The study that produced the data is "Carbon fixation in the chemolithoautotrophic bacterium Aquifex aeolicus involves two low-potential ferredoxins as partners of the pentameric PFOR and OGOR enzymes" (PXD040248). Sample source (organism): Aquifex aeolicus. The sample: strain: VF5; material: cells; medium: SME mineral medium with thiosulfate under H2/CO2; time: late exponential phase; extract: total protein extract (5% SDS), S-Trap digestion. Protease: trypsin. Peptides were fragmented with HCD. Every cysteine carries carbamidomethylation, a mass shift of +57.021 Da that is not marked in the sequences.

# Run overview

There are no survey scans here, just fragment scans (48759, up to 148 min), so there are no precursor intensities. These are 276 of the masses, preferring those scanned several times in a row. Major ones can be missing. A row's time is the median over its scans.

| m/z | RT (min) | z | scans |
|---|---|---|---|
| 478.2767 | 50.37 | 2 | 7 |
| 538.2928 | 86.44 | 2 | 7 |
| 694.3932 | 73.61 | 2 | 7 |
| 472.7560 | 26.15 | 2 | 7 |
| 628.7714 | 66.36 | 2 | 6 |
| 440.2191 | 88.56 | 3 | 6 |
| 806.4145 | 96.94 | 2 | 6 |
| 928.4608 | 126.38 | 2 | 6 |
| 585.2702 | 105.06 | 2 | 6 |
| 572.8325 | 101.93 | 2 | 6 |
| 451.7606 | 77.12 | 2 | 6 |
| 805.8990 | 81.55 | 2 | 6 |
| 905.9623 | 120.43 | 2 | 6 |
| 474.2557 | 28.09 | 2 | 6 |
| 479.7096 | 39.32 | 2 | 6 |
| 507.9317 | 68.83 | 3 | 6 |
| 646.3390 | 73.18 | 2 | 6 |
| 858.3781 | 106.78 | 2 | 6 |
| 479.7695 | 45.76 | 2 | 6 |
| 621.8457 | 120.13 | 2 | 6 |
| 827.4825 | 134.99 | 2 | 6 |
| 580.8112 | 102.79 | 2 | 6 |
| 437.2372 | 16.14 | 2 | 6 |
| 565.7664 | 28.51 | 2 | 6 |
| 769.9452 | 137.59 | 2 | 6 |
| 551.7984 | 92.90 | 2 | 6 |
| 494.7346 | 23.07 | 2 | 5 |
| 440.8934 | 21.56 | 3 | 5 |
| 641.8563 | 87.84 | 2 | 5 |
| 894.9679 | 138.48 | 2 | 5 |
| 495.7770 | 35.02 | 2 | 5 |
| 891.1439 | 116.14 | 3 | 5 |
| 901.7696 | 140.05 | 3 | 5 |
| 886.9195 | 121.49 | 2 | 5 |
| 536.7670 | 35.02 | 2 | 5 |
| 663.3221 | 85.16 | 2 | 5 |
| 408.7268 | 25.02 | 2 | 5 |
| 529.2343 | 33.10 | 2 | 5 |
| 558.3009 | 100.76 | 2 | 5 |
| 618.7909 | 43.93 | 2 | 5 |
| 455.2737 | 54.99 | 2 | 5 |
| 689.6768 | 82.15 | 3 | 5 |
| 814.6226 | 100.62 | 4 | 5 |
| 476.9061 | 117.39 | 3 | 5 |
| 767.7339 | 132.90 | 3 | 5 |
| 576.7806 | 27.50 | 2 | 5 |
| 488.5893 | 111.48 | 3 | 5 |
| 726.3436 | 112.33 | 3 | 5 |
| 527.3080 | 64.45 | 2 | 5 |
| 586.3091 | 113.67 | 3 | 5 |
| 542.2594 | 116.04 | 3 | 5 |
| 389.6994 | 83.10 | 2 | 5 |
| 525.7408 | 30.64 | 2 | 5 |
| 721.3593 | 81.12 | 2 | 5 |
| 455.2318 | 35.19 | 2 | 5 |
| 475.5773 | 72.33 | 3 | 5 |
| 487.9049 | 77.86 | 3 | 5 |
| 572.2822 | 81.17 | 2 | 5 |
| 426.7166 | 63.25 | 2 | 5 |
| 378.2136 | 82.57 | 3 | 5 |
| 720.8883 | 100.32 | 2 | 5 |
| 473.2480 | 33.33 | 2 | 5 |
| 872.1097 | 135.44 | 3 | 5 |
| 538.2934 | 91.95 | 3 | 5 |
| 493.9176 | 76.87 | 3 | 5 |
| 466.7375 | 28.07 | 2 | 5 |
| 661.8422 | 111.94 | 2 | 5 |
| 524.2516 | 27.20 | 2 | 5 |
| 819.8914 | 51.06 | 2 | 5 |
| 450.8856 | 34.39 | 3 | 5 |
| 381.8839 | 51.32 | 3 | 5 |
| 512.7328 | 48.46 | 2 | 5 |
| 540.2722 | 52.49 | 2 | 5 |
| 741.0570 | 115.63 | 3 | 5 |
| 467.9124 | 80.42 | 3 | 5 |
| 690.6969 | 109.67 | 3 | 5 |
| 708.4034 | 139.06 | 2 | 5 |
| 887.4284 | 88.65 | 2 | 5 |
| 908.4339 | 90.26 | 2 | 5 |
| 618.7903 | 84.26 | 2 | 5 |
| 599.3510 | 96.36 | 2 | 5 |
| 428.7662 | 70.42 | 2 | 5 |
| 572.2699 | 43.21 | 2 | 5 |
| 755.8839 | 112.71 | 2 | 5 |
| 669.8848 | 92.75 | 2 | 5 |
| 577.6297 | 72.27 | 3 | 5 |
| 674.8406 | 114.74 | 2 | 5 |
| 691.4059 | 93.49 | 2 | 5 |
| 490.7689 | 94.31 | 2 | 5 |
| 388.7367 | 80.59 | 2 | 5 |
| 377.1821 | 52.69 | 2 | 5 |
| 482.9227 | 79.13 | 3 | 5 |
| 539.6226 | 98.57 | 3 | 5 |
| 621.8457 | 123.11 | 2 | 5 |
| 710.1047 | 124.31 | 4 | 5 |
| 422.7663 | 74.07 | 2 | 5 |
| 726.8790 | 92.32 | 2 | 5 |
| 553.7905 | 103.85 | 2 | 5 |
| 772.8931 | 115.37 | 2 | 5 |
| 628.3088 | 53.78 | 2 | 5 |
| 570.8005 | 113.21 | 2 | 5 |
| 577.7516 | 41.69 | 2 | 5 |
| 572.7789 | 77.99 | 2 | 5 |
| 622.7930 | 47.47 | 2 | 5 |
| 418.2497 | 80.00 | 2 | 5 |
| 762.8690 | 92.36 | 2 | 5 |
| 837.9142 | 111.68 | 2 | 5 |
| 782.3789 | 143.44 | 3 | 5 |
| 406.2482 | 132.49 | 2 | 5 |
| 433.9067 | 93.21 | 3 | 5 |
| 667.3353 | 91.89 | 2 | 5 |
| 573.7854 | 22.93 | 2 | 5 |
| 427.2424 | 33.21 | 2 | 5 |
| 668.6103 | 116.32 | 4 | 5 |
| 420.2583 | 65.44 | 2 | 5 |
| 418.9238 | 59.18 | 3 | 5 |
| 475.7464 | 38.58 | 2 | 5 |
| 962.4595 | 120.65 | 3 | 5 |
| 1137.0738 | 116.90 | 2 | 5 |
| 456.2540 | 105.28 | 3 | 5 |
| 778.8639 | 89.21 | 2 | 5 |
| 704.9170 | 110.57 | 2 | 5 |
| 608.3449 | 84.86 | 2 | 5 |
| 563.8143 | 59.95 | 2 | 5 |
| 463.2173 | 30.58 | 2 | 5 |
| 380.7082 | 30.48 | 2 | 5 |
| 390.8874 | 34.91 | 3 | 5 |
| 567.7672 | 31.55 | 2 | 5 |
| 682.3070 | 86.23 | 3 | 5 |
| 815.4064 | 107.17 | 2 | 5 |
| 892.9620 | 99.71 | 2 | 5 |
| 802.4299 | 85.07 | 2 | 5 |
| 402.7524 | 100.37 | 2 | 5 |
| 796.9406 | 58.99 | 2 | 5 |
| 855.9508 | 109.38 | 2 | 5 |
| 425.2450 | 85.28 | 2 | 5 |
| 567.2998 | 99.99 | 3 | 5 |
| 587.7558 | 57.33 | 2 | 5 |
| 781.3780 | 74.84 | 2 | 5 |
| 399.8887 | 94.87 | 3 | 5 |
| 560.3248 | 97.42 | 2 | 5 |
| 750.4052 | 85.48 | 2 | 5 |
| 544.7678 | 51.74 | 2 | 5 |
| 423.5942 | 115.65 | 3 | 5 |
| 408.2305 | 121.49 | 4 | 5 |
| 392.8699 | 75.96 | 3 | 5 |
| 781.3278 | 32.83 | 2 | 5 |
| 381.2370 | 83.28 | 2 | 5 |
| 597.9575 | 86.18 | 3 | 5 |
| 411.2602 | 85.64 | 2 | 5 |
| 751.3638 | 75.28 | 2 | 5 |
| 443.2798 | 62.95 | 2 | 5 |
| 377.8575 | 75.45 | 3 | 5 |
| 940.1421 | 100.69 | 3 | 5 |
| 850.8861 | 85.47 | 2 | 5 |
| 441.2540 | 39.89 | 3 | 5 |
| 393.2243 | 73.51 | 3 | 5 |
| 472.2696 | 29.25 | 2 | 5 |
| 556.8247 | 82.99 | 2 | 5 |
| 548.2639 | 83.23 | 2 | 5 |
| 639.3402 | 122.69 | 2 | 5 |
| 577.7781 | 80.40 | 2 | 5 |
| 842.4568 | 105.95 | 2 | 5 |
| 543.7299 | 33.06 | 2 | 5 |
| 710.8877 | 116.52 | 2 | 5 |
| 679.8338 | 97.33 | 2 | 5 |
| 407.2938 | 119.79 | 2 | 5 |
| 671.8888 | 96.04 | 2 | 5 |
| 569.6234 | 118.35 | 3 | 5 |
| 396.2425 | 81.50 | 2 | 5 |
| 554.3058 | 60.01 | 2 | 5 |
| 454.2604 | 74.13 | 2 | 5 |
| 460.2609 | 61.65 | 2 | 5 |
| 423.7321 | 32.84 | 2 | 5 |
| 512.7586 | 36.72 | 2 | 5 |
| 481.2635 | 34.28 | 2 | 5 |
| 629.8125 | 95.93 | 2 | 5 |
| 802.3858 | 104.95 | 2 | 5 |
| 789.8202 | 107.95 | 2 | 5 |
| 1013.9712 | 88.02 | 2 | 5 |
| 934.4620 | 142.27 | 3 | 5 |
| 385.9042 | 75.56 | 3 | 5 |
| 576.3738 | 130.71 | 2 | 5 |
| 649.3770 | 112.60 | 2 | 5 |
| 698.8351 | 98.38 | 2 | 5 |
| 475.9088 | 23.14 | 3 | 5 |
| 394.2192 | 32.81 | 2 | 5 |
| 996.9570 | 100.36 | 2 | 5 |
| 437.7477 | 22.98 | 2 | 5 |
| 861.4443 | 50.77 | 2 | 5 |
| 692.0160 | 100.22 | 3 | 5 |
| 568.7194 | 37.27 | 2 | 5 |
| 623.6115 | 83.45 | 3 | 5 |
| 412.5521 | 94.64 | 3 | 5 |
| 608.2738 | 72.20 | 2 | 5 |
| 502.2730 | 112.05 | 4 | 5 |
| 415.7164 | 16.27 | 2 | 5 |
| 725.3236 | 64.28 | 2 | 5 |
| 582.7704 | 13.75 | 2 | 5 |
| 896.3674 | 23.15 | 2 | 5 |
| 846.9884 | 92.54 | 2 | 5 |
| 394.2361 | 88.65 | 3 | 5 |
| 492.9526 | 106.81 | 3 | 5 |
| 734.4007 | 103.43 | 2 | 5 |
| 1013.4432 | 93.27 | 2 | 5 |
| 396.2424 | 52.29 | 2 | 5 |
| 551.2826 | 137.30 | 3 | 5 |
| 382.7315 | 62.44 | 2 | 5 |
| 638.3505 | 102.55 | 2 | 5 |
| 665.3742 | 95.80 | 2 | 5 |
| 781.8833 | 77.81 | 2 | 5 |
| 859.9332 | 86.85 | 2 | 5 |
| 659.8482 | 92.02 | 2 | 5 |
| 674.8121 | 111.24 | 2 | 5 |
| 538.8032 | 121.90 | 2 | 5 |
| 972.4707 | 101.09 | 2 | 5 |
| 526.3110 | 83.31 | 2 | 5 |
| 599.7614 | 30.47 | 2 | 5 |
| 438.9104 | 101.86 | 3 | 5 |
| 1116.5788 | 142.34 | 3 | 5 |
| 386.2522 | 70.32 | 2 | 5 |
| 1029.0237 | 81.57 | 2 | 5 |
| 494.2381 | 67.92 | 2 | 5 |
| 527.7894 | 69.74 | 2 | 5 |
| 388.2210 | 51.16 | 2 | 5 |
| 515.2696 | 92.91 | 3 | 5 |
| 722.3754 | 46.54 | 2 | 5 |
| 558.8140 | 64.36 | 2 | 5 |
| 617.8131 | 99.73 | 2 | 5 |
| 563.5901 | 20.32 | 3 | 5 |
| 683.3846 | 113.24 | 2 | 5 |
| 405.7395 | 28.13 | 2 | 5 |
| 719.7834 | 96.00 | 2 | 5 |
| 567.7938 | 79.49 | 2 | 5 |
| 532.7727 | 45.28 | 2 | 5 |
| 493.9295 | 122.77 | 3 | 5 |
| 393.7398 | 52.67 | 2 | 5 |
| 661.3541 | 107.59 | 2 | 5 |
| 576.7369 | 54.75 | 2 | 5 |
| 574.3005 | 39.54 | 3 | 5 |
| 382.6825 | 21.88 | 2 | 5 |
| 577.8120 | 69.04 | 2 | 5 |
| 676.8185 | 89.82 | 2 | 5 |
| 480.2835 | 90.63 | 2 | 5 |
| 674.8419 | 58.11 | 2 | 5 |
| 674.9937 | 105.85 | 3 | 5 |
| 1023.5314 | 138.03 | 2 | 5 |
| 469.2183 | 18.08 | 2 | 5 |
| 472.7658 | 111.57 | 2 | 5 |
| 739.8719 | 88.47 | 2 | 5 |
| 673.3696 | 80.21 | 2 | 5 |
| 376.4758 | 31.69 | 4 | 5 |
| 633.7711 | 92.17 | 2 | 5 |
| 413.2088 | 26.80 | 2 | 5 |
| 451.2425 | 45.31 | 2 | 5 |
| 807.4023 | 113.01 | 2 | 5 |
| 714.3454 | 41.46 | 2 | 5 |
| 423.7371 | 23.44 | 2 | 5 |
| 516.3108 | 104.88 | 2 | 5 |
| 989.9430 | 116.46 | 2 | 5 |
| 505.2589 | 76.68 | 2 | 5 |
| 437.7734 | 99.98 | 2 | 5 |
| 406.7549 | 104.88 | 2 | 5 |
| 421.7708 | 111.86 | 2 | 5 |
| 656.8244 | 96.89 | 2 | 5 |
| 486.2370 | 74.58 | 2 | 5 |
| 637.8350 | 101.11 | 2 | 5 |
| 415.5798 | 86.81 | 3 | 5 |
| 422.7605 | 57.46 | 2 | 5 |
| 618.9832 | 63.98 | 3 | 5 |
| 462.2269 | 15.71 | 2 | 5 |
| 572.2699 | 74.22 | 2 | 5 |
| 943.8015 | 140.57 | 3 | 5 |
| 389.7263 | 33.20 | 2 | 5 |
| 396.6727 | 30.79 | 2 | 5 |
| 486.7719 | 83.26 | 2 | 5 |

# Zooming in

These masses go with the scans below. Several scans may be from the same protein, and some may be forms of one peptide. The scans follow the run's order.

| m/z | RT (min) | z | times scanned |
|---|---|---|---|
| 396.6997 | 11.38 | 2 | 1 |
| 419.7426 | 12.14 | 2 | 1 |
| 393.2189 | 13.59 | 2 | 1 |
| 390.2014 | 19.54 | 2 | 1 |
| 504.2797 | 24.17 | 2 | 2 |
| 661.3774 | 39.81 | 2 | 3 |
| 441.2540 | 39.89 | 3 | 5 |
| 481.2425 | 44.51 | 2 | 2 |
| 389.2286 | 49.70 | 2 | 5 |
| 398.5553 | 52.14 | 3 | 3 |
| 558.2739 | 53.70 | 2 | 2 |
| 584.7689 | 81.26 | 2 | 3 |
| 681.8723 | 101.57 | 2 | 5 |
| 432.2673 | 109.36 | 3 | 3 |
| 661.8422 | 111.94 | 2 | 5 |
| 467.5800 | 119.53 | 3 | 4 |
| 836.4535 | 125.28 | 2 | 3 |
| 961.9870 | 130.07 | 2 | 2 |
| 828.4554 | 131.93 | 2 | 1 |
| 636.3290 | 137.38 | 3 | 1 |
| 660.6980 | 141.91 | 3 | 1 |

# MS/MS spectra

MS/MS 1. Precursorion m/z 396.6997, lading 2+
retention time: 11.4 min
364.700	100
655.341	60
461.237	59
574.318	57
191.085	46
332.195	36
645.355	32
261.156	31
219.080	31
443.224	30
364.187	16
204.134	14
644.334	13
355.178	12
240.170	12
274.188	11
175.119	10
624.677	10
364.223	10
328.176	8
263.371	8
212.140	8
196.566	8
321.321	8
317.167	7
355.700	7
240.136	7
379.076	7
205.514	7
Annotated peaks: 364.700 (precursor-CH4SO^2) | 461.237 (y5) | 574.318 (y6) | 191.085 (a2) | 332.195 (y4) | 645.355 (y7) | 261.156 (y3) | 219.080 (b2) | 443.224 (y5-H2O) | 204.134 (y2)
Call: M(ox)AIEAGGK (99%)

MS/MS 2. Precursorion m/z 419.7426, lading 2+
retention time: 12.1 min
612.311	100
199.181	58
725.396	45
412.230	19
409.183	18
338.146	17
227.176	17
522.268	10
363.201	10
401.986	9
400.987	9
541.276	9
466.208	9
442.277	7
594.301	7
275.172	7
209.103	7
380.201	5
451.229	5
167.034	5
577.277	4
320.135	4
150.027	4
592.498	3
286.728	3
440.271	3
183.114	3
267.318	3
Annotated peaks: 612.311 (y6) | 199.181 (a2) | 725.396 (y7) | 412.230 (y4) | 409.183 (int(AEHA)) | 338.146 (int(AEH)) | 227.176 (b2) | 363.201 (y7^2) | 541.276 (y5) | 594.301 (y6-H2O) | 275.172 (y3) | 209.103 (int(HA)) | 451.229 (int(LAEH)) | 320.135 (int(AEH-H2O))
Call: ILAEHAGK (99%)

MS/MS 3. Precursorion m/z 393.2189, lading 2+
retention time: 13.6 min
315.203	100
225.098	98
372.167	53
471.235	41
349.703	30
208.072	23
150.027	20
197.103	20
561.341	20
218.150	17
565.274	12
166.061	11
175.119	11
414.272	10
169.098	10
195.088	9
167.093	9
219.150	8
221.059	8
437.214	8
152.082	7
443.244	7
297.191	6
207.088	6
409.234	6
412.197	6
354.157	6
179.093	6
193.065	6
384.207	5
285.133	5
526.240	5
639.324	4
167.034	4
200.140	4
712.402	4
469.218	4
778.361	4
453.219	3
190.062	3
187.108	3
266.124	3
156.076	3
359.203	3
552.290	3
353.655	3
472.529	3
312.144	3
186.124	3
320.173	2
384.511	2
Annotated peaks: 315.203 (y3) | 225.098 (b2) | 372.167 (b3) | 471.235 (b4) | 349.703 (y6^2) | 197.103 (a2) | 561.341 (y5) | 218.150 (y2) | 414.272 (y4) | 169.098 (int(PA)) | 443.244 (a4) | 297.191 (y3-H2O) | 207.088 (b2-H2O) | 354.157 (b3-H2O) | 285.133 (int(HF)) | 639.324 (b6) | 200.140 (y2-H2O)
Call: SHFVPAK (99%)

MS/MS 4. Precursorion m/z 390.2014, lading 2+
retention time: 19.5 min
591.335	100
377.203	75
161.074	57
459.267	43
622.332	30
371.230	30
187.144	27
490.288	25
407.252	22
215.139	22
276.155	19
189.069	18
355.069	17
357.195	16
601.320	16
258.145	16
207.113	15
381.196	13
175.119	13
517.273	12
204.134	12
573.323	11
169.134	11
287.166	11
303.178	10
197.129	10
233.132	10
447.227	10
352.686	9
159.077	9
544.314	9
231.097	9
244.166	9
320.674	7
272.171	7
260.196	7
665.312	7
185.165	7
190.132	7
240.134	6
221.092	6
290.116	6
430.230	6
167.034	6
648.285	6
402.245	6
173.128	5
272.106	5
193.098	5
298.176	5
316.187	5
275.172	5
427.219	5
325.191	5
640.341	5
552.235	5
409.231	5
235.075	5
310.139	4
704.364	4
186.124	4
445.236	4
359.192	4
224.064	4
Annotated peaks: 591.335 (y5) | 377.203 (y3) | 161.074 (a2) | 187.144 (int(TI-CO)) | 490.288 (y4) | 215.139 (int(TI)) | 276.155 (y2) | 189.069 (b2) | 258.145 (y2-H2O) | 381.196 (precursor-H2O^2) | 573.323 (y5-H2O) | 287.166 (y5-H2O^2) | 197.129 (int(TI-H2O)) | 447.227 (int(MTIT)) | 352.686 (y6-H2O^2) | 231.097 (int(TE)) | 290.116 (b3) | 272.106 (b3-H2O) | 298.176 (int(TIT-H2O)) | 316.187 (int(TIT)) | 704.364 (y6-H2O) | 359.192 (y3-H2O)
Call: GMTITEK (99%)
Further peaks fit a co-eluting peptide: SAYGVAGR/2 at m/z 390.70, with 159.077 (b2) | 175.119 (y1) | 303.178 (y3) | 402.245 (y4) | 459.267 (y5) | 622.332 (y6)

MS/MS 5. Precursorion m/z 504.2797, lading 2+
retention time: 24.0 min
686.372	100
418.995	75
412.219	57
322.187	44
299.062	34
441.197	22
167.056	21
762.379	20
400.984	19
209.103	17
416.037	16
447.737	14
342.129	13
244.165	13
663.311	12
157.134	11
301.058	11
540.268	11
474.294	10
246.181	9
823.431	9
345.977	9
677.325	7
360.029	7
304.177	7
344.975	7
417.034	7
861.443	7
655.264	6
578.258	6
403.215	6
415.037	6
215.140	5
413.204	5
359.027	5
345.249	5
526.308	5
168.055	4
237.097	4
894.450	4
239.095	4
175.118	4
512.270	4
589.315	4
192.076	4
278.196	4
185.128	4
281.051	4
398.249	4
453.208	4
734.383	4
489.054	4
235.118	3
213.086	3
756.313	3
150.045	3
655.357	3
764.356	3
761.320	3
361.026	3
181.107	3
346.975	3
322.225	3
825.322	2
Annotated peaks: 686.372 (y6) | 412.219 (y7^2) | 322.187 (b3) | 441.197 (int(PDEV)) | 762.379 (b7) | 209.103 (int(AH)) | 447.737 (y8^2) | 342.129 (int(PDE)) | 663.311 (b6) | 157.134 (a2) | 540.268 (int(PDEVV)) | 474.294 (y4) | 246.181 (y2) | 823.431 (y7) | 304.177 (b3-H2O) | 861.443 (b8) | 403.215 (y7-H2O^2) | 345.249 (y3) | 589.315 (y5) | 185.128 (b2) | 734.383 (a7) | 235.118 (int(HP)) | 213.086 (int(PD)) | 181.107 (int(AH-CO))
Call: IAHPDEVVK (99%)

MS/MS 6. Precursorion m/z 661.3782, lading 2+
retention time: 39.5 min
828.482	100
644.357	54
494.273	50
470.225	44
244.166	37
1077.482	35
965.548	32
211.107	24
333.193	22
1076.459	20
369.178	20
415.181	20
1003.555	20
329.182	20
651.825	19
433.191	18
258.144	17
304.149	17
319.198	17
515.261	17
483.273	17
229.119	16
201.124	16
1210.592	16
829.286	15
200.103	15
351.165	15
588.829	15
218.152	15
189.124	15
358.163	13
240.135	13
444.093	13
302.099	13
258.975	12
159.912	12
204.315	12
Annotated peaks: 828.482 (y8) | 494.273 (b4) | 965.548 (y9) | 1003.555 (b9) | 258.144 (b2) | 319.198 (y3) | 483.273 (y9^2) | 201.124 (y2-NH3) | 218.152 (y2) | 240.135 (b2-H2O)
Call: KEVHPGELITAK (90%)

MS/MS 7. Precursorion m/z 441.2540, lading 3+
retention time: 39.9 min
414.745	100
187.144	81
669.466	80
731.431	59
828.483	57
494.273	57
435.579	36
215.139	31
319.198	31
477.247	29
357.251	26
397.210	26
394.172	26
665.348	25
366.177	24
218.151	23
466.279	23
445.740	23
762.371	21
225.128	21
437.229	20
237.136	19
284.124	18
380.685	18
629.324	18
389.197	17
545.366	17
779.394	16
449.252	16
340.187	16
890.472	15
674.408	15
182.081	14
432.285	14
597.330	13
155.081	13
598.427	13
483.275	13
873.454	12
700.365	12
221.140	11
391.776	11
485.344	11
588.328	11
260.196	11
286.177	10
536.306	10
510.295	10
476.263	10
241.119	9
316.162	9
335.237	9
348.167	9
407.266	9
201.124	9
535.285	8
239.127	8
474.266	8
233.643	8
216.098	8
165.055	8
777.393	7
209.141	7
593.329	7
The same neutral mass as scan 6, at another charge and at about the same time. Recurring here: that scan's b4, y2, y3, y8 and y9^2.
Annotated peaks: 414.745 (y8^2) | 187.144 (int(IT-CO)) | 731.431 (y7) | 828.483 (y8) | 494.273 (b4) | 435.579 (precursor-NH3^3) | 215.139 (int(IT)) | 319.198 (y3) | 477.247 (b4-NH3) | 397.210 (int(PGEL)) | 366.177 (int(EVH)) | 218.151 (y2) | 466.279 (a4) | 445.740 (b8^2) | 437.229 (b8-NH3^2) | 237.136 (int(VH)) | 284.124 (int(PGE)) | 380.685 (b7-NH3^2) | 389.197 (b7^2) | 545.366 (y5) | 340.187 (b3-NH3) | 890.472 (b8) | 674.408 (y6) | 432.285 (y4) | 597.330 (y11^2) | 155.081 (int(PG)) | 483.275 (y9^2) | 873.454 (b8-NH3) | 588.328 (b11^2) | 286.177 (int(ITA)) | 510.295 (int(PGELI)) | 476.263 (b4-H2O) | 241.119 (b2-NH3) | 316.162 (b6-NH3^2) | 348.167 (int(EVH-H2O)) | 201.124 (y2-NH3) | 239.127 (b4-NH3^2) | 474.266 (y9-H2O^2) | 777.393 (b7) | 209.141 (int(VH-CO))
Call: KEVHPGELITAK (99%)

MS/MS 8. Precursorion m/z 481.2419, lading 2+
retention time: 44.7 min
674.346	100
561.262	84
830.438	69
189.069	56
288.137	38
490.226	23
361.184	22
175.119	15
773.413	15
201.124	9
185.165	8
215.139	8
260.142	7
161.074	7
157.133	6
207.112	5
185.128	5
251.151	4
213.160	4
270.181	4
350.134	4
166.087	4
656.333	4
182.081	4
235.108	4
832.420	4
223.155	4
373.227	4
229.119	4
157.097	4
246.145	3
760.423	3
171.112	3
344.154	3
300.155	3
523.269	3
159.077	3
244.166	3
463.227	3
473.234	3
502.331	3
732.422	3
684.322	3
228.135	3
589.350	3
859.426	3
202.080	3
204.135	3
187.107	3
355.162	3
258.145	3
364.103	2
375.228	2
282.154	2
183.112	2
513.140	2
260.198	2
Annotated peaks: 674.346 (y6) | 561.262 (y5) | 830.438 (y8) | 189.069 (b2) | 288.137 (b3) | 490.226 (y4) | 361.184 (y3) | 175.119 (y1) | 773.413 (y7) | 185.165 (int(VL-CO)) | 260.142 (a3) | 161.074 (a2) | 157.133 (int(LA-CO)) | 185.128 (int(LA)) | 213.160 (int(VL)) | 270.181 (int(GVL)) | 656.333 (y6-H2O) | 157.097 (int(GV)) | 344.154 (y3-NH3)
Call: MGVLAEGER (99%)

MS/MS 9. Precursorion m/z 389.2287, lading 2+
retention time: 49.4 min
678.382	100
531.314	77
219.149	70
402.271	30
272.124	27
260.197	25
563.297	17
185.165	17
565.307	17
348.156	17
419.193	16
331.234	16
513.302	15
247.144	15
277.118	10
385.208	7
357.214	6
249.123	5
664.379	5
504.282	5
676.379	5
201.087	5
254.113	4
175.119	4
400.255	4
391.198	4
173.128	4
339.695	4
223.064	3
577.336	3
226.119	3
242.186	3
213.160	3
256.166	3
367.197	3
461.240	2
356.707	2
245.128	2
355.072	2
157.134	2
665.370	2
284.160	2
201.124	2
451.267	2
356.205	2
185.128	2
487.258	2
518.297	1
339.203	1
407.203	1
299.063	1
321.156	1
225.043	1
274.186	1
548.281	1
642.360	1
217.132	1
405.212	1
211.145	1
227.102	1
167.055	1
Annotated peaks: 678.382 (y6) | 531.314 (y5) | 219.149 (a2) | 402.271 (y4) | 272.124 (int(EAA)) | 260.197 (y2) | 348.156 (int(FEA)) | 419.193 (int(FEAA)) | 331.234 (y3) | 513.302 (y5-H2O) | 247.144 (b2) | 277.118 (int(FE)) | 385.208 (int(EAAL)) | 249.123 (int(FE-CO)) | 201.087 (int(EA)) | 254.113 (int(EAA-H2O)) | 339.695 (y6^2) | 242.186 (y2-H2O) | 256.166 (int(AAL)) | 157.134 (int(AL-CO)) | 185.128 (int(AL))
Call: VFEAALK (99%)

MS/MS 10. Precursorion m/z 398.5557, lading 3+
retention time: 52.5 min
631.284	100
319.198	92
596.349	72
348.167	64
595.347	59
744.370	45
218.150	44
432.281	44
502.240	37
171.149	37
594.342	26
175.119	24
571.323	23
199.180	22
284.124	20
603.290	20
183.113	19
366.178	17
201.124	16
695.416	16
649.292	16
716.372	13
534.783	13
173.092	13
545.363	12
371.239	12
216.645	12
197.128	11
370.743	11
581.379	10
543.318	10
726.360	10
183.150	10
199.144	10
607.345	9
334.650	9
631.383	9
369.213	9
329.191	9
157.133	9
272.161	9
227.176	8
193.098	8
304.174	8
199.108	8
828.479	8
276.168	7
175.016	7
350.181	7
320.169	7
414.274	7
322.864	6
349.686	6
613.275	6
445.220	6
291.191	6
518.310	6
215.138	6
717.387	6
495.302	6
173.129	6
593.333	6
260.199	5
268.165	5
Compared with scan 7, the neutral mass is about 128.09 Da lighter. The peaks in common include that scan's y2, y3, y4, y5 and y8. Moved by the same mass: that scan's b4 to 366.178 (b3 here), b7 to 649.292 (b6 here).
Annotated peaks: 631.284 (b6-H2O) | 319.198 (y3) | 348.167 (b3-H2O) | 744.370 (b7-H2O) | 218.150 (y2) | 432.281 (y4) | 502.240 (b5-H2O) | 199.180 (int(LI-CO)) | 284.124 (int(PGE)) | 366.178 (b3) | 201.124 (a2) | 649.292 (b6) | 173.092 (int(TA)) | 545.363 (y5) | 216.645 (y4^2) | 197.128 (int(IT-H2O)) | 329.191 (y6-NH3^2) | 227.176 (int(LI)) | 828.479 (y8) | 414.274 (y4-H2O) | 445.220 (b4-H2O) | 215.138 (int(IT))
Call: EVHPGELITAK (99%)

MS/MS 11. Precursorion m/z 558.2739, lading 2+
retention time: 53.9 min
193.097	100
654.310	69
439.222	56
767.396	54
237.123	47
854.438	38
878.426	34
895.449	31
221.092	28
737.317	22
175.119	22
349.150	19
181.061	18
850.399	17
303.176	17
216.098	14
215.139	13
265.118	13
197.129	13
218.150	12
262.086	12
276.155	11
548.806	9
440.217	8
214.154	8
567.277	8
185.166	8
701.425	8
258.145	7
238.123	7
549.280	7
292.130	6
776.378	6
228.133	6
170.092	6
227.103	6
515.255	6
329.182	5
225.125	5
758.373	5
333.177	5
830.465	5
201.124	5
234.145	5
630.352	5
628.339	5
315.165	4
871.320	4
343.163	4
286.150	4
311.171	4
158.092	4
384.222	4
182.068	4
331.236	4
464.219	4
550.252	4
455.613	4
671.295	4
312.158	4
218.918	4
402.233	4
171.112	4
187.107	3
Annotated peaks: -
Call: unknown

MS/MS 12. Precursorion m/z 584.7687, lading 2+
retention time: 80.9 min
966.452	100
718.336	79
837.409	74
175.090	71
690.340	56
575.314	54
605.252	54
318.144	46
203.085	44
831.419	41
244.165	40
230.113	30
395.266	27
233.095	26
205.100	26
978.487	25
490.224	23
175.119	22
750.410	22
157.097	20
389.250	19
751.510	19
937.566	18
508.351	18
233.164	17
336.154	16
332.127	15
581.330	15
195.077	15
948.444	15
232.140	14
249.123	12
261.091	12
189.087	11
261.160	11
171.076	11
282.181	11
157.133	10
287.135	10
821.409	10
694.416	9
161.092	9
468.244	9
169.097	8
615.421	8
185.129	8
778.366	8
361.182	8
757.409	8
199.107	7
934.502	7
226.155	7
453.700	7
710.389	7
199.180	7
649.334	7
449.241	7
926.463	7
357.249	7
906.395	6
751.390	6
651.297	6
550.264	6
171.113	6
Annotated peaks: 966.452 (y8) | 837.409 (y7) | 175.090 (a2) | 690.340 (y6) | 575.314 (y5) | 203.085 (b2) | 175.119 (y1) | 389.250 (y3) | 332.127 (b3) | 948.444 (y8-H2O)
Call: AMEFDGETIR (99%)
Further peaks fit a co-eluting peptide: STFLIDEEGR/2 at m/z 583.79, with 189.087 (b2) | 232.140 (y2) | 336.154 (b3) | 361.182 (y3) | 449.241 (b4) | 490.224 (y4) | 605.252 (y5) | 718.336 (y6) | 831.419 (y7) | 978.487 (y8)

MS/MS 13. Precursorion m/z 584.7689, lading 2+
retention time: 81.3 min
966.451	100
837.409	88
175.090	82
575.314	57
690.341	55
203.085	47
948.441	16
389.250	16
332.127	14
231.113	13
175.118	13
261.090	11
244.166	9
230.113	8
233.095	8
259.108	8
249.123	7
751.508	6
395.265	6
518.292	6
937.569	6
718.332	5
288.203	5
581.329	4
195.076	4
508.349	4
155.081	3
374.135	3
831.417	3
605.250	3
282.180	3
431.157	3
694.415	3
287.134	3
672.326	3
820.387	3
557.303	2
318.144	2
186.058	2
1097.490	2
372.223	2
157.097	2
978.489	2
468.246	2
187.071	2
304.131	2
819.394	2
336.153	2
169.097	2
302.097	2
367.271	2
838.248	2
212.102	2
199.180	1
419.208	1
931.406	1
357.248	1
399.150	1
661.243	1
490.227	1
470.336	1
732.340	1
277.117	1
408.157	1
The same precursor as scan 12 and at about the same time. The peaks in common include that scan's b2, b3, y1, y3, y5, y6, y7 and y8.
Annotated peaks: 966.451 (y8) | 837.409 (y7) | 175.090 (a2) | 575.314 (y5) | 690.341 (y6) | 203.085 (b2) | 948.441 (y8-H2O) | 389.250 (y3) | 332.127 (b3) | 175.118 (y1) | 261.090 (int(ME)) | 233.095 (int(ME-CO)) | 259.108 (int(EF-H2O)) | 249.123 (int(EF-CO)) | 518.292 (y4) | 288.203 (y2) | 672.326 (y6-H2O) | 820.387 (y7-NH3) | 557.303 (y5-H2O) | 1097.490 (y9) | 372.223 (y3-NH3) | 187.071 (int(GE)) | 304.131 (a3) | 819.394 (y7-H2O) | 302.097 (int(DGE)) | 419.208 (y7^2) | 277.117 (int(EF)) | 408.157 (int(MEF))
Call: AMEFDGETIR (99%)
Further peaks fit a co-eluting peptide: STFLIDEEGR/2 at m/z 583.79, with 336.153 (b3) | 490.227 (y4) | 605.250 (y5) | 718.332 (y6) | 831.417 (y7) | 978.489 (y8)

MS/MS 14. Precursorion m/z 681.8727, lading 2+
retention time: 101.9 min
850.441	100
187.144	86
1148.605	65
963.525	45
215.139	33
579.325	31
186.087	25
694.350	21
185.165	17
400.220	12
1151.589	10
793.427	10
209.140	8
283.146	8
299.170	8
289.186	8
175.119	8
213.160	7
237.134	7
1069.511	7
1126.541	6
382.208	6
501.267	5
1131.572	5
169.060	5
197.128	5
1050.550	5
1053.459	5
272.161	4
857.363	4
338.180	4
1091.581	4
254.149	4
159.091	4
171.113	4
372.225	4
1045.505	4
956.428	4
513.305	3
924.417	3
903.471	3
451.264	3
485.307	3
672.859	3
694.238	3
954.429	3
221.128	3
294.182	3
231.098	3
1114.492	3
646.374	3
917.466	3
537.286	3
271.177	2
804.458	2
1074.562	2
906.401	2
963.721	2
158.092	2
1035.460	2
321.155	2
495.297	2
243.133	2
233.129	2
Annotated peaks: 850.441 (y8) | 187.144 (a2) | 1148.605 (y11) | 963.525 (y9) | 215.139 (b2) | 579.325 (y5) | 186.087 (int(GQ)) | 694.350 (y6) | 400.220 (b4) | 793.427 (y7) | 299.170 (int(IGQ)) | 175.119 (y1) | 382.208 (b4-H2O) | 1131.572 (y11-NH3) | 197.128 (b2-H2O) | 272.161 (b3) | 338.180 (y2) | 1091.581 (y10) | 254.149 (b3-H2O) | 171.113 (int(IG)) | 372.225 (a4) | 513.305 (b5) | 451.264 (y3) | 485.307 (a5) | 672.859 (precursor-H2O^2) | 537.286 (y10-H2O^2) | 1074.562 (y10-NH3) | 158.092 (y1-NH3) | 321.155 (y2-NH3) | 495.297 (b5-H2O)
Call: TIGQIGVDGALYR (99%)

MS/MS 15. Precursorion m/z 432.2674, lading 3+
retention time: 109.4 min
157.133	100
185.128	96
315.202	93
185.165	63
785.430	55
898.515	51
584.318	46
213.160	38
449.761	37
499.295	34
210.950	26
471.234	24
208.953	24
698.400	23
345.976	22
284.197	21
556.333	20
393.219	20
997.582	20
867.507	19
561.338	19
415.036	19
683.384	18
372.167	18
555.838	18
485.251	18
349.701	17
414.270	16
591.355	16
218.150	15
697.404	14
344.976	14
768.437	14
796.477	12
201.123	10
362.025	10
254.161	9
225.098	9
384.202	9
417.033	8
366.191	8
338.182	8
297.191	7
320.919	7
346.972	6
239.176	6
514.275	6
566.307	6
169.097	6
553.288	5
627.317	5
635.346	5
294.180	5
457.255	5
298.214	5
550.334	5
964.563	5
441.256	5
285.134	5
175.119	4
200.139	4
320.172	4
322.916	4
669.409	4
Compared with scan 3, this peptide measures about 509.36 Da heavier. Recurring here: that scan's y2, y3, y4, y5 and y6^2.
Annotated peaks: 157.133 (a2) | 185.128 (b2) | 315.202 (y3) | 185.165 (int(LV-CO)) | 785.430 (y7) | 898.515 (y8) | 213.160 (int(LV)) | 449.761 (y8^2) | 499.295 (y9^2) | 471.234 (int(SHFV)) | 698.400 (y6) | 284.197 (int(ALV)) | 393.219 (y7^2) | 997.582 (y9) | 561.338 (y5) | 372.167 (int(SHF)) | 555.838 (y10^2) | 485.251 (int(LSHF)) | 349.701 (y6^2) | 414.270 (y4) | 591.355 (y11^2) | 218.150 (y2) | 201.123 (y2-NH3) | 225.098 (int(SH)) | 384.202 (int(HFV)) | 338.182 (int(LSH)) | 297.191 (y3-H2O) | 169.097 (int(PA)) | 298.214 (b3) | 285.134 (int(HF)) | 200.139 (y2-H2O) | 320.172 (int(LSH-H2O))
Call: IALVLSHFVPAK (99%)

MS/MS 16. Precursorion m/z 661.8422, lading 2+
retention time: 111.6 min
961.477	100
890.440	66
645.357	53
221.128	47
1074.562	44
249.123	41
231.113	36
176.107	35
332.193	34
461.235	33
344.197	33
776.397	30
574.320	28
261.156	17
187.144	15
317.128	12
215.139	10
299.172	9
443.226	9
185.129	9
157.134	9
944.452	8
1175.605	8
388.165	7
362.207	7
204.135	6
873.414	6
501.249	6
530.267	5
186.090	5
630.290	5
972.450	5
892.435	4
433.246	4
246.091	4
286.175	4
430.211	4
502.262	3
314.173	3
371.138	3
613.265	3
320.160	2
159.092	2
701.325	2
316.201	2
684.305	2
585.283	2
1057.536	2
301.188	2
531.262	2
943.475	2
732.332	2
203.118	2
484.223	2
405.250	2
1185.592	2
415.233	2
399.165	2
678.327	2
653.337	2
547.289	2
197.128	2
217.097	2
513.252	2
Relative to scan 1, the neutral mass is about 530.29 Da heavier. Recurring here: scan 1's y2, y3, y4, y5, y6 and y7.
Annotated peaks: 961.477 (y10) | 890.440 (y9) | 645.357 (y7) | 221.128 (a2) | 1074.562 (y11) | 249.123 (b2) | 231.113 (b2-H2O) | 332.193 (y4) | 461.235 (y5) | 344.197 (b3-H2O) | 776.397 (y8) | 574.320 (y6) | 261.156 (y3) | 187.144 (int(TI-CO)) | 317.128 (int(ANM)) | 215.139 (int(TI)) | 299.172 (int(IAN)) | 443.226 (y5-H2O) | 185.129 (int(IA)) | 157.134 (int(IA-CO)) | 944.452 (y10-NH3) | 1175.605 (y12) | 388.165 (int(ANMA)) | 362.207 (b3) | 204.135 (y2) | 873.414 (y9-NH3) | 433.246 (b4) | 246.091 (int(NM)) | 286.175 (int(TIA)) | 430.211 (int(IANM)) | 314.173 (int(AIE)) | 1057.536 (y11-NH3) | 943.475 (y10-H2O) | 732.332 (b7-NH3) | 405.250 (a4) | 415.233 (b4-H2O) | 678.327 (b6) | 547.289 (b5) | 197.128 (int(TI-H2O))
Call: FTIANMAIEAGGK (99%)

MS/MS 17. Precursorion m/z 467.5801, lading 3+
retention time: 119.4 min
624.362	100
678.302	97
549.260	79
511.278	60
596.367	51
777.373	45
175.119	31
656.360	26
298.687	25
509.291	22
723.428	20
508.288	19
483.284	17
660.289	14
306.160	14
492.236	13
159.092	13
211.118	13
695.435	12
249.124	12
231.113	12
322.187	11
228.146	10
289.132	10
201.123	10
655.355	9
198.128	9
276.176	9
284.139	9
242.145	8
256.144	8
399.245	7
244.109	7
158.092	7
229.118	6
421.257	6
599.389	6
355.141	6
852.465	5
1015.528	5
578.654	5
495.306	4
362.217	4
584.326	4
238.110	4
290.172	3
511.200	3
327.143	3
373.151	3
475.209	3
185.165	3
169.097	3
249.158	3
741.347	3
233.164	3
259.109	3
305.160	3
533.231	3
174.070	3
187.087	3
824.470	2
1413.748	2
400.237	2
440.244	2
Annotated peaks: -
Call: no reliable match

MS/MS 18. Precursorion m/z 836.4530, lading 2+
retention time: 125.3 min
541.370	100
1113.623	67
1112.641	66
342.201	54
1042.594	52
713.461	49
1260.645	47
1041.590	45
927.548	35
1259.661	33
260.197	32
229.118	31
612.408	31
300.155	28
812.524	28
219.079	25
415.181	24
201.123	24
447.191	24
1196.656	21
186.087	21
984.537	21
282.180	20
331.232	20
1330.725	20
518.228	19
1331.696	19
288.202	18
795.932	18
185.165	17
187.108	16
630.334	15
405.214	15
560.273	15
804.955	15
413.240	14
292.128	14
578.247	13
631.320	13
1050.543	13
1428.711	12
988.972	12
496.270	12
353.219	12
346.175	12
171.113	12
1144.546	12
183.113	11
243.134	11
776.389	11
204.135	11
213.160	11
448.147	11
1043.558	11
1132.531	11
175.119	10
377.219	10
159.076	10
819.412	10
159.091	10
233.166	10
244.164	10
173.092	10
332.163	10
Annotated peaks: 541.370 (y5) | 1112.641 (y11) | 342.201 (b3) | 1042.594 (y10+i) | 713.461 (y7) | 1041.590 (y10) | 927.548 (y9) | 1259.661 (y12) | 260.197 (y2) | 229.118 (b2) | 612.408 (y6) | 300.155 (int(DLA)) | 812.524 (y8) | 219.079 (int(AM(ox))) | 201.123 (a2) | 447.191 (int(DLAM(ox))) | 186.087 (int(AN)) | 282.180 (int(APL)) | 331.232 (y3) | 1330.725 (y13) | 630.334 (y12^2) | 560.273 (b5) | 413.240 (b4) | 631.320 (b6) | 353.219 (int(APLA)) | 448.147 (int(M(ox)AND)) | 173.092 (int(TA)) | 332.163 (int(LAM(ox)))
Call: IDLAM(ox)ANDVTAPLAIK (99%)

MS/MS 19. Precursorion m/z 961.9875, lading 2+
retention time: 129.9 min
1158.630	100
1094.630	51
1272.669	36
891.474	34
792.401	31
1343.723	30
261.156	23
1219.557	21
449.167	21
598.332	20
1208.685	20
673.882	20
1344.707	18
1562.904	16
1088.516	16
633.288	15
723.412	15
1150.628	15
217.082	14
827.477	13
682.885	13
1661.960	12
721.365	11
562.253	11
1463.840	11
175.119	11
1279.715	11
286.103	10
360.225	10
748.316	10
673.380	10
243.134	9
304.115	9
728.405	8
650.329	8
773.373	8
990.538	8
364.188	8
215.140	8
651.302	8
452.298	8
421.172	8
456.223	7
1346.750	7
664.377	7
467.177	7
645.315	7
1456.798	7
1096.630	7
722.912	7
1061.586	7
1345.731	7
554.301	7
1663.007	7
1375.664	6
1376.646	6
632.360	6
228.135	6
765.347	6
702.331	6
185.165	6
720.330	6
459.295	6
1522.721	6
Annotated peaks: 1158.630 (y12) | 1094.630 (y12-CH4SO) | 1272.669 (y13) | 891.474 (y9) | 792.401 (y8) | 1343.723 (y14) | 449.167 (b4-H2O) | 633.288 (b6-H2O) | 217.082 (b2) | 827.477 (y9-CH4SO) | 721.365 (y7) | 562.253 (b5-H2O) | 175.119 (y1) | 1279.715 (y14-CH4SO) | 286.103 (b3-H2O) | 748.316 (b7-NH3) | 304.115 (b3) | 728.405 (y8-CH4SO) | 650.329 (y6) | 990.538 (y10) | 364.188 (int(SYL)) | 651.302 (b6) | 467.177 (b4) | 1456.798 (y15) | 1061.586 (y11) | 765.347 (b7)
Call: SESYLANPAVVAASAIM(ox)GR (99%)
Further peaks fit a co-eluting peptide: RVPVPDGSLIDLTVVVNK/2 at m/z 961.06, with 261.156 (y2) | 360.225 (y3) | 452.298 (b4) | 459.295 (y4) | 664.377 (b6)

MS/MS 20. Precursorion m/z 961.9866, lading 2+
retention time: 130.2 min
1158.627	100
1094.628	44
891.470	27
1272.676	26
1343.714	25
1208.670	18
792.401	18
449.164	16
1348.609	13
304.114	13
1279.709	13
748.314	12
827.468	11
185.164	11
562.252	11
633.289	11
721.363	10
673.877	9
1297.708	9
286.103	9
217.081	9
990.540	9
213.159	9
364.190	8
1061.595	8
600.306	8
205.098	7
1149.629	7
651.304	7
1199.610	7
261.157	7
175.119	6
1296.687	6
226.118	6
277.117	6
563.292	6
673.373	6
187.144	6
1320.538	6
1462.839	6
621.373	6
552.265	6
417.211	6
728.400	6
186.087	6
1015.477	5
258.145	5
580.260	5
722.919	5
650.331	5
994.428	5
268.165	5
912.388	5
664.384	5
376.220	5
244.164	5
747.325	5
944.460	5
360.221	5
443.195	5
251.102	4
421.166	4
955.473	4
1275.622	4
Same precursor as scan 19 and at about the same time. Shared peaks include that scan's y6, y7, y8, y9, y10, y12, y13 and y14.
Annotated peaks: 1158.627 (y12) | 1094.628 (y12-CH4SO) | 891.470 (y9) | 1272.676 (y13) | 1343.714 (y14) | 1208.670 (y13-CH4SO) | 792.401 (y8) | 449.164 (b4-H2O) | 304.114 (b3) | 1279.709 (y14-CH4SO) | 748.314 (b7-NH3) | 827.468 (y9-CH4SO) | 562.252 (b5-H2O) | 633.289 (b6-H2O) | 721.363 (y7) | 286.103 (b3-H2O) | 217.081 (b2) | 990.540 (y10) | 651.304 (b6) | 175.119 (y1) | 563.292 (y5) | 552.265 (a5) | 728.400 (y8-CH4SO) | 186.087 (int(AN)) | 1015.477 (b10-NH3) | 580.260 (b5) | 650.331 (y6) | 268.165 (int(PAV)) | 747.325 (b7-H2O) | 251.102 (int(SY))
Call: SESYLANPAVVAASAIM(ox)GR (99%)

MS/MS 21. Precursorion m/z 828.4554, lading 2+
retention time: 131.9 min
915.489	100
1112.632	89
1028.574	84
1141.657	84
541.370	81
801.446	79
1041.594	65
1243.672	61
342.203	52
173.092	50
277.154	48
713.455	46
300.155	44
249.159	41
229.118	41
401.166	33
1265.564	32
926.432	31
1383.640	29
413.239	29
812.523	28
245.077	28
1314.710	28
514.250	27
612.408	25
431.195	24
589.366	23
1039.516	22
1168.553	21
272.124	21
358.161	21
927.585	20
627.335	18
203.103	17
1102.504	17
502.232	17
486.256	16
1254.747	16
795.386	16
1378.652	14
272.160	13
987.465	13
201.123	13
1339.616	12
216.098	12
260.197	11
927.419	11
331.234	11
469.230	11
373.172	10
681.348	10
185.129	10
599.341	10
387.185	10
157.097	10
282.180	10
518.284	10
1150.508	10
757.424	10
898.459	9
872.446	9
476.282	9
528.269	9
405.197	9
Compared with scan 18, this peptide measures about 16.00 Da lighter. The peaks in common include that scan's y2, y3, y5, y6, y7, y8, y10 and y11. Shifted by that mass: scan 18's y12 to 1243.672, y13 to 1314.710.
Annotated peaks: 1112.632 (y11) | 541.370 (y5) | 1041.594 (y10) | 1243.672 (y12) | 342.203 (b3) | 713.455 (y7) | 300.155 (int(DLA)) | 229.118 (b2) | 926.432 (b9-NH3) | 413.239 (b4) | 812.523 (y8) | 1314.710 (y13) | 612.408 (y6) | 431.195 (int(DLAM)) | 272.160 (int(VTA)) | 201.123 (a2) | 260.197 (y2) | 331.234 (y3) | 387.185 (int(DVTA)) | 282.180 (int(APL))
Call: IDLAMANDVTAPLAIK (99%)

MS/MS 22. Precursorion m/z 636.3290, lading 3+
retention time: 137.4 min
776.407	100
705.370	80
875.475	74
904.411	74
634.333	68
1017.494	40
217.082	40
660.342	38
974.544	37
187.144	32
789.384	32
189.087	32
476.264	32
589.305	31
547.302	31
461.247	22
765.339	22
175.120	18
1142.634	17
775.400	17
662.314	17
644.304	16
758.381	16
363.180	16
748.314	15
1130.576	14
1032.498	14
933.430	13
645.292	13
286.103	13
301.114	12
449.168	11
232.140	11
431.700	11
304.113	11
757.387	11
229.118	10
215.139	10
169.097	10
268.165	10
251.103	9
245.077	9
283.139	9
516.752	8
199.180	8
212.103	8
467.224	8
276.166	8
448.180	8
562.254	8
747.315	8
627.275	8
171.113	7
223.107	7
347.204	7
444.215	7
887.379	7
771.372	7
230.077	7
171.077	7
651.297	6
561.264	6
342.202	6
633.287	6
Against scan 20, the neutral mass is about 15.99 Da lighter. The peaks in common include that scan's b2, b3, b6 and y1. Shifted by that mass: scan 20's y5 to 547.302, y6 to 634.333, y7 to 705.370, y8 to 776.407, y9 to 875.475.
Annotated peaks: 776.407 (y8) | 705.370 (y7) | 875.475 (y9) | 634.333 (y6) | 217.082 (b2) | 974.544 (y10) | 189.087 (a2) | 476.264 (y4) | 547.302 (y5) | 765.339 (b7) | 175.120 (y1) | 1142.634 (y12) | 363.180 (y3) | 748.314 (b7-NH3) | 1032.498 (b10) | 933.430 (b9) | 286.103 (b3-H2O) | 449.168 (b4-H2O) | 232.140 (y2) | 304.113 (b3) | 169.097 (int(PA)) | 268.165 (int(PAV)) | 251.103 (int(SY)) | 283.139 (int(ANP)) | 212.103 (int(NP)) | 562.254 (b5-H2O) | 171.113 (int(AV)) | 223.107 (int(SY-CO)) | 651.297 (b6) | 633.287 (b6-H2O)
Call: SESYLANPAVVAASAIMGR (99%)
Further peaks fit a co-eluting peptide: TLNDAFIILDEAQNATR/3 at m/z 635.66, with 215.139 (b2) | 276.166 (y2) | 347.204 (y3) | 461.247 (y4) | 589.305 (y5) | 660.342 (y6) | 662.314 (b6) | 775.400 (b7) | 789.384 (y7) | 904.411 (y8) | 1017.494 (y9) | 1130.576 (y10)

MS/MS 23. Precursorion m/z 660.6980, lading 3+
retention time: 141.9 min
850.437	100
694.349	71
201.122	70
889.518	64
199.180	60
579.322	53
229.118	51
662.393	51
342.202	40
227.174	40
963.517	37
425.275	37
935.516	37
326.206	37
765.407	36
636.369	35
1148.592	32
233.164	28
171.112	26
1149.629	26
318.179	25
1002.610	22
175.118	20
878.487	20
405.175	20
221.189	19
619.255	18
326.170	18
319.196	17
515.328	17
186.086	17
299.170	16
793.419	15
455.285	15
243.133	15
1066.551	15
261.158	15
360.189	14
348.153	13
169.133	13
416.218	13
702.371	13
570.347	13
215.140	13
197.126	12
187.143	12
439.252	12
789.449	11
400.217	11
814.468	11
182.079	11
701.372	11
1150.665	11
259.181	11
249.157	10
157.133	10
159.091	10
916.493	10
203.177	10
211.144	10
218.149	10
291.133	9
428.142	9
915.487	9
Compared with scan 14, the neutral mass is about 617.34 Da heavier. Recurring here: that scan's y1, y5, y6, y7, y8, y9 and y11.
Annotated peaks: 850.437 (y8) | 694.349 (y6) | 201.122 (a2) | 579.322 (y5) | 229.118 (b2) | 342.202 (b3) | 963.517 (y9) | 1148.592 (y11) | 175.118 (y1) | 299.170 (int(IGQ)) | 793.419 (y7) | 455.285 (b4) | 400.217 (int(TIGQ)) | 814.468 (b7-H2O)
Call: DLILYTIGQIGVDGALYR (99%)

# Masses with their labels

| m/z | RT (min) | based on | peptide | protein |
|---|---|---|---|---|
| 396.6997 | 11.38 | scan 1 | M(ox)AIEAGGK | leuC |
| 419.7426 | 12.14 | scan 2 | ILAEHAGK | leuC |
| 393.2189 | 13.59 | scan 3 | SHFVPAK | leuC |
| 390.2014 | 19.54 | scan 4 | GMTITEK | leuC |
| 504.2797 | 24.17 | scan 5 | IAHPDEVVK | leuC |
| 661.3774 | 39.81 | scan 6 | KEVHPGELITAK | leuC |
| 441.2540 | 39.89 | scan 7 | KEVHPGELITAK | leuC |
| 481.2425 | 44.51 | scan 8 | MGVLAEGER | leuC |
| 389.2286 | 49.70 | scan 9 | VFEAALK | leuC |
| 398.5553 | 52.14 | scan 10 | EVHPGELITAK | leuC |
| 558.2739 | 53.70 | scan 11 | not assigned | - |
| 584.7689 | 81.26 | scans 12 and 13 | AMEFDGETIR | leuC |
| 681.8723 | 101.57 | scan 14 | TIGQIGVDGALYR | leuC |
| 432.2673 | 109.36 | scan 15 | IALVLSHFVPAK | leuC |
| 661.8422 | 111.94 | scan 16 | FTIANMAIEAGGK | leuC |
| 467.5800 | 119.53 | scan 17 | not assigned | - |
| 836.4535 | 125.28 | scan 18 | IDLAM(ox)ANDVTAPLAIK | leuC |
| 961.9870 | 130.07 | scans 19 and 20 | SESYLANPAVVAASAIM(ox)GR | leuC |
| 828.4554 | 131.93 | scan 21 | IDLAMANDVTAPLAIK | leuC |
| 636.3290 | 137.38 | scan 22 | SESYLANPAVVAASAIMGR | leuC |
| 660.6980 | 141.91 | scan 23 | DLILYTIGQIGVDGALYR | leuC |

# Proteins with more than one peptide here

- Scans 1, 2, 3, 4, 5, 6, 7, 8, 9, 10, 12, 13, 14, 15, 16, 18, 19, 20, 21, 22 and 23: 16 peptides of 3-isopropylmalate dehydratase large subunit (leuC, O67078). These scans cover residues 2-44, 60-71, 176-203, 211-223, 313-319, 372-380 and 398-425 of its 432 residues.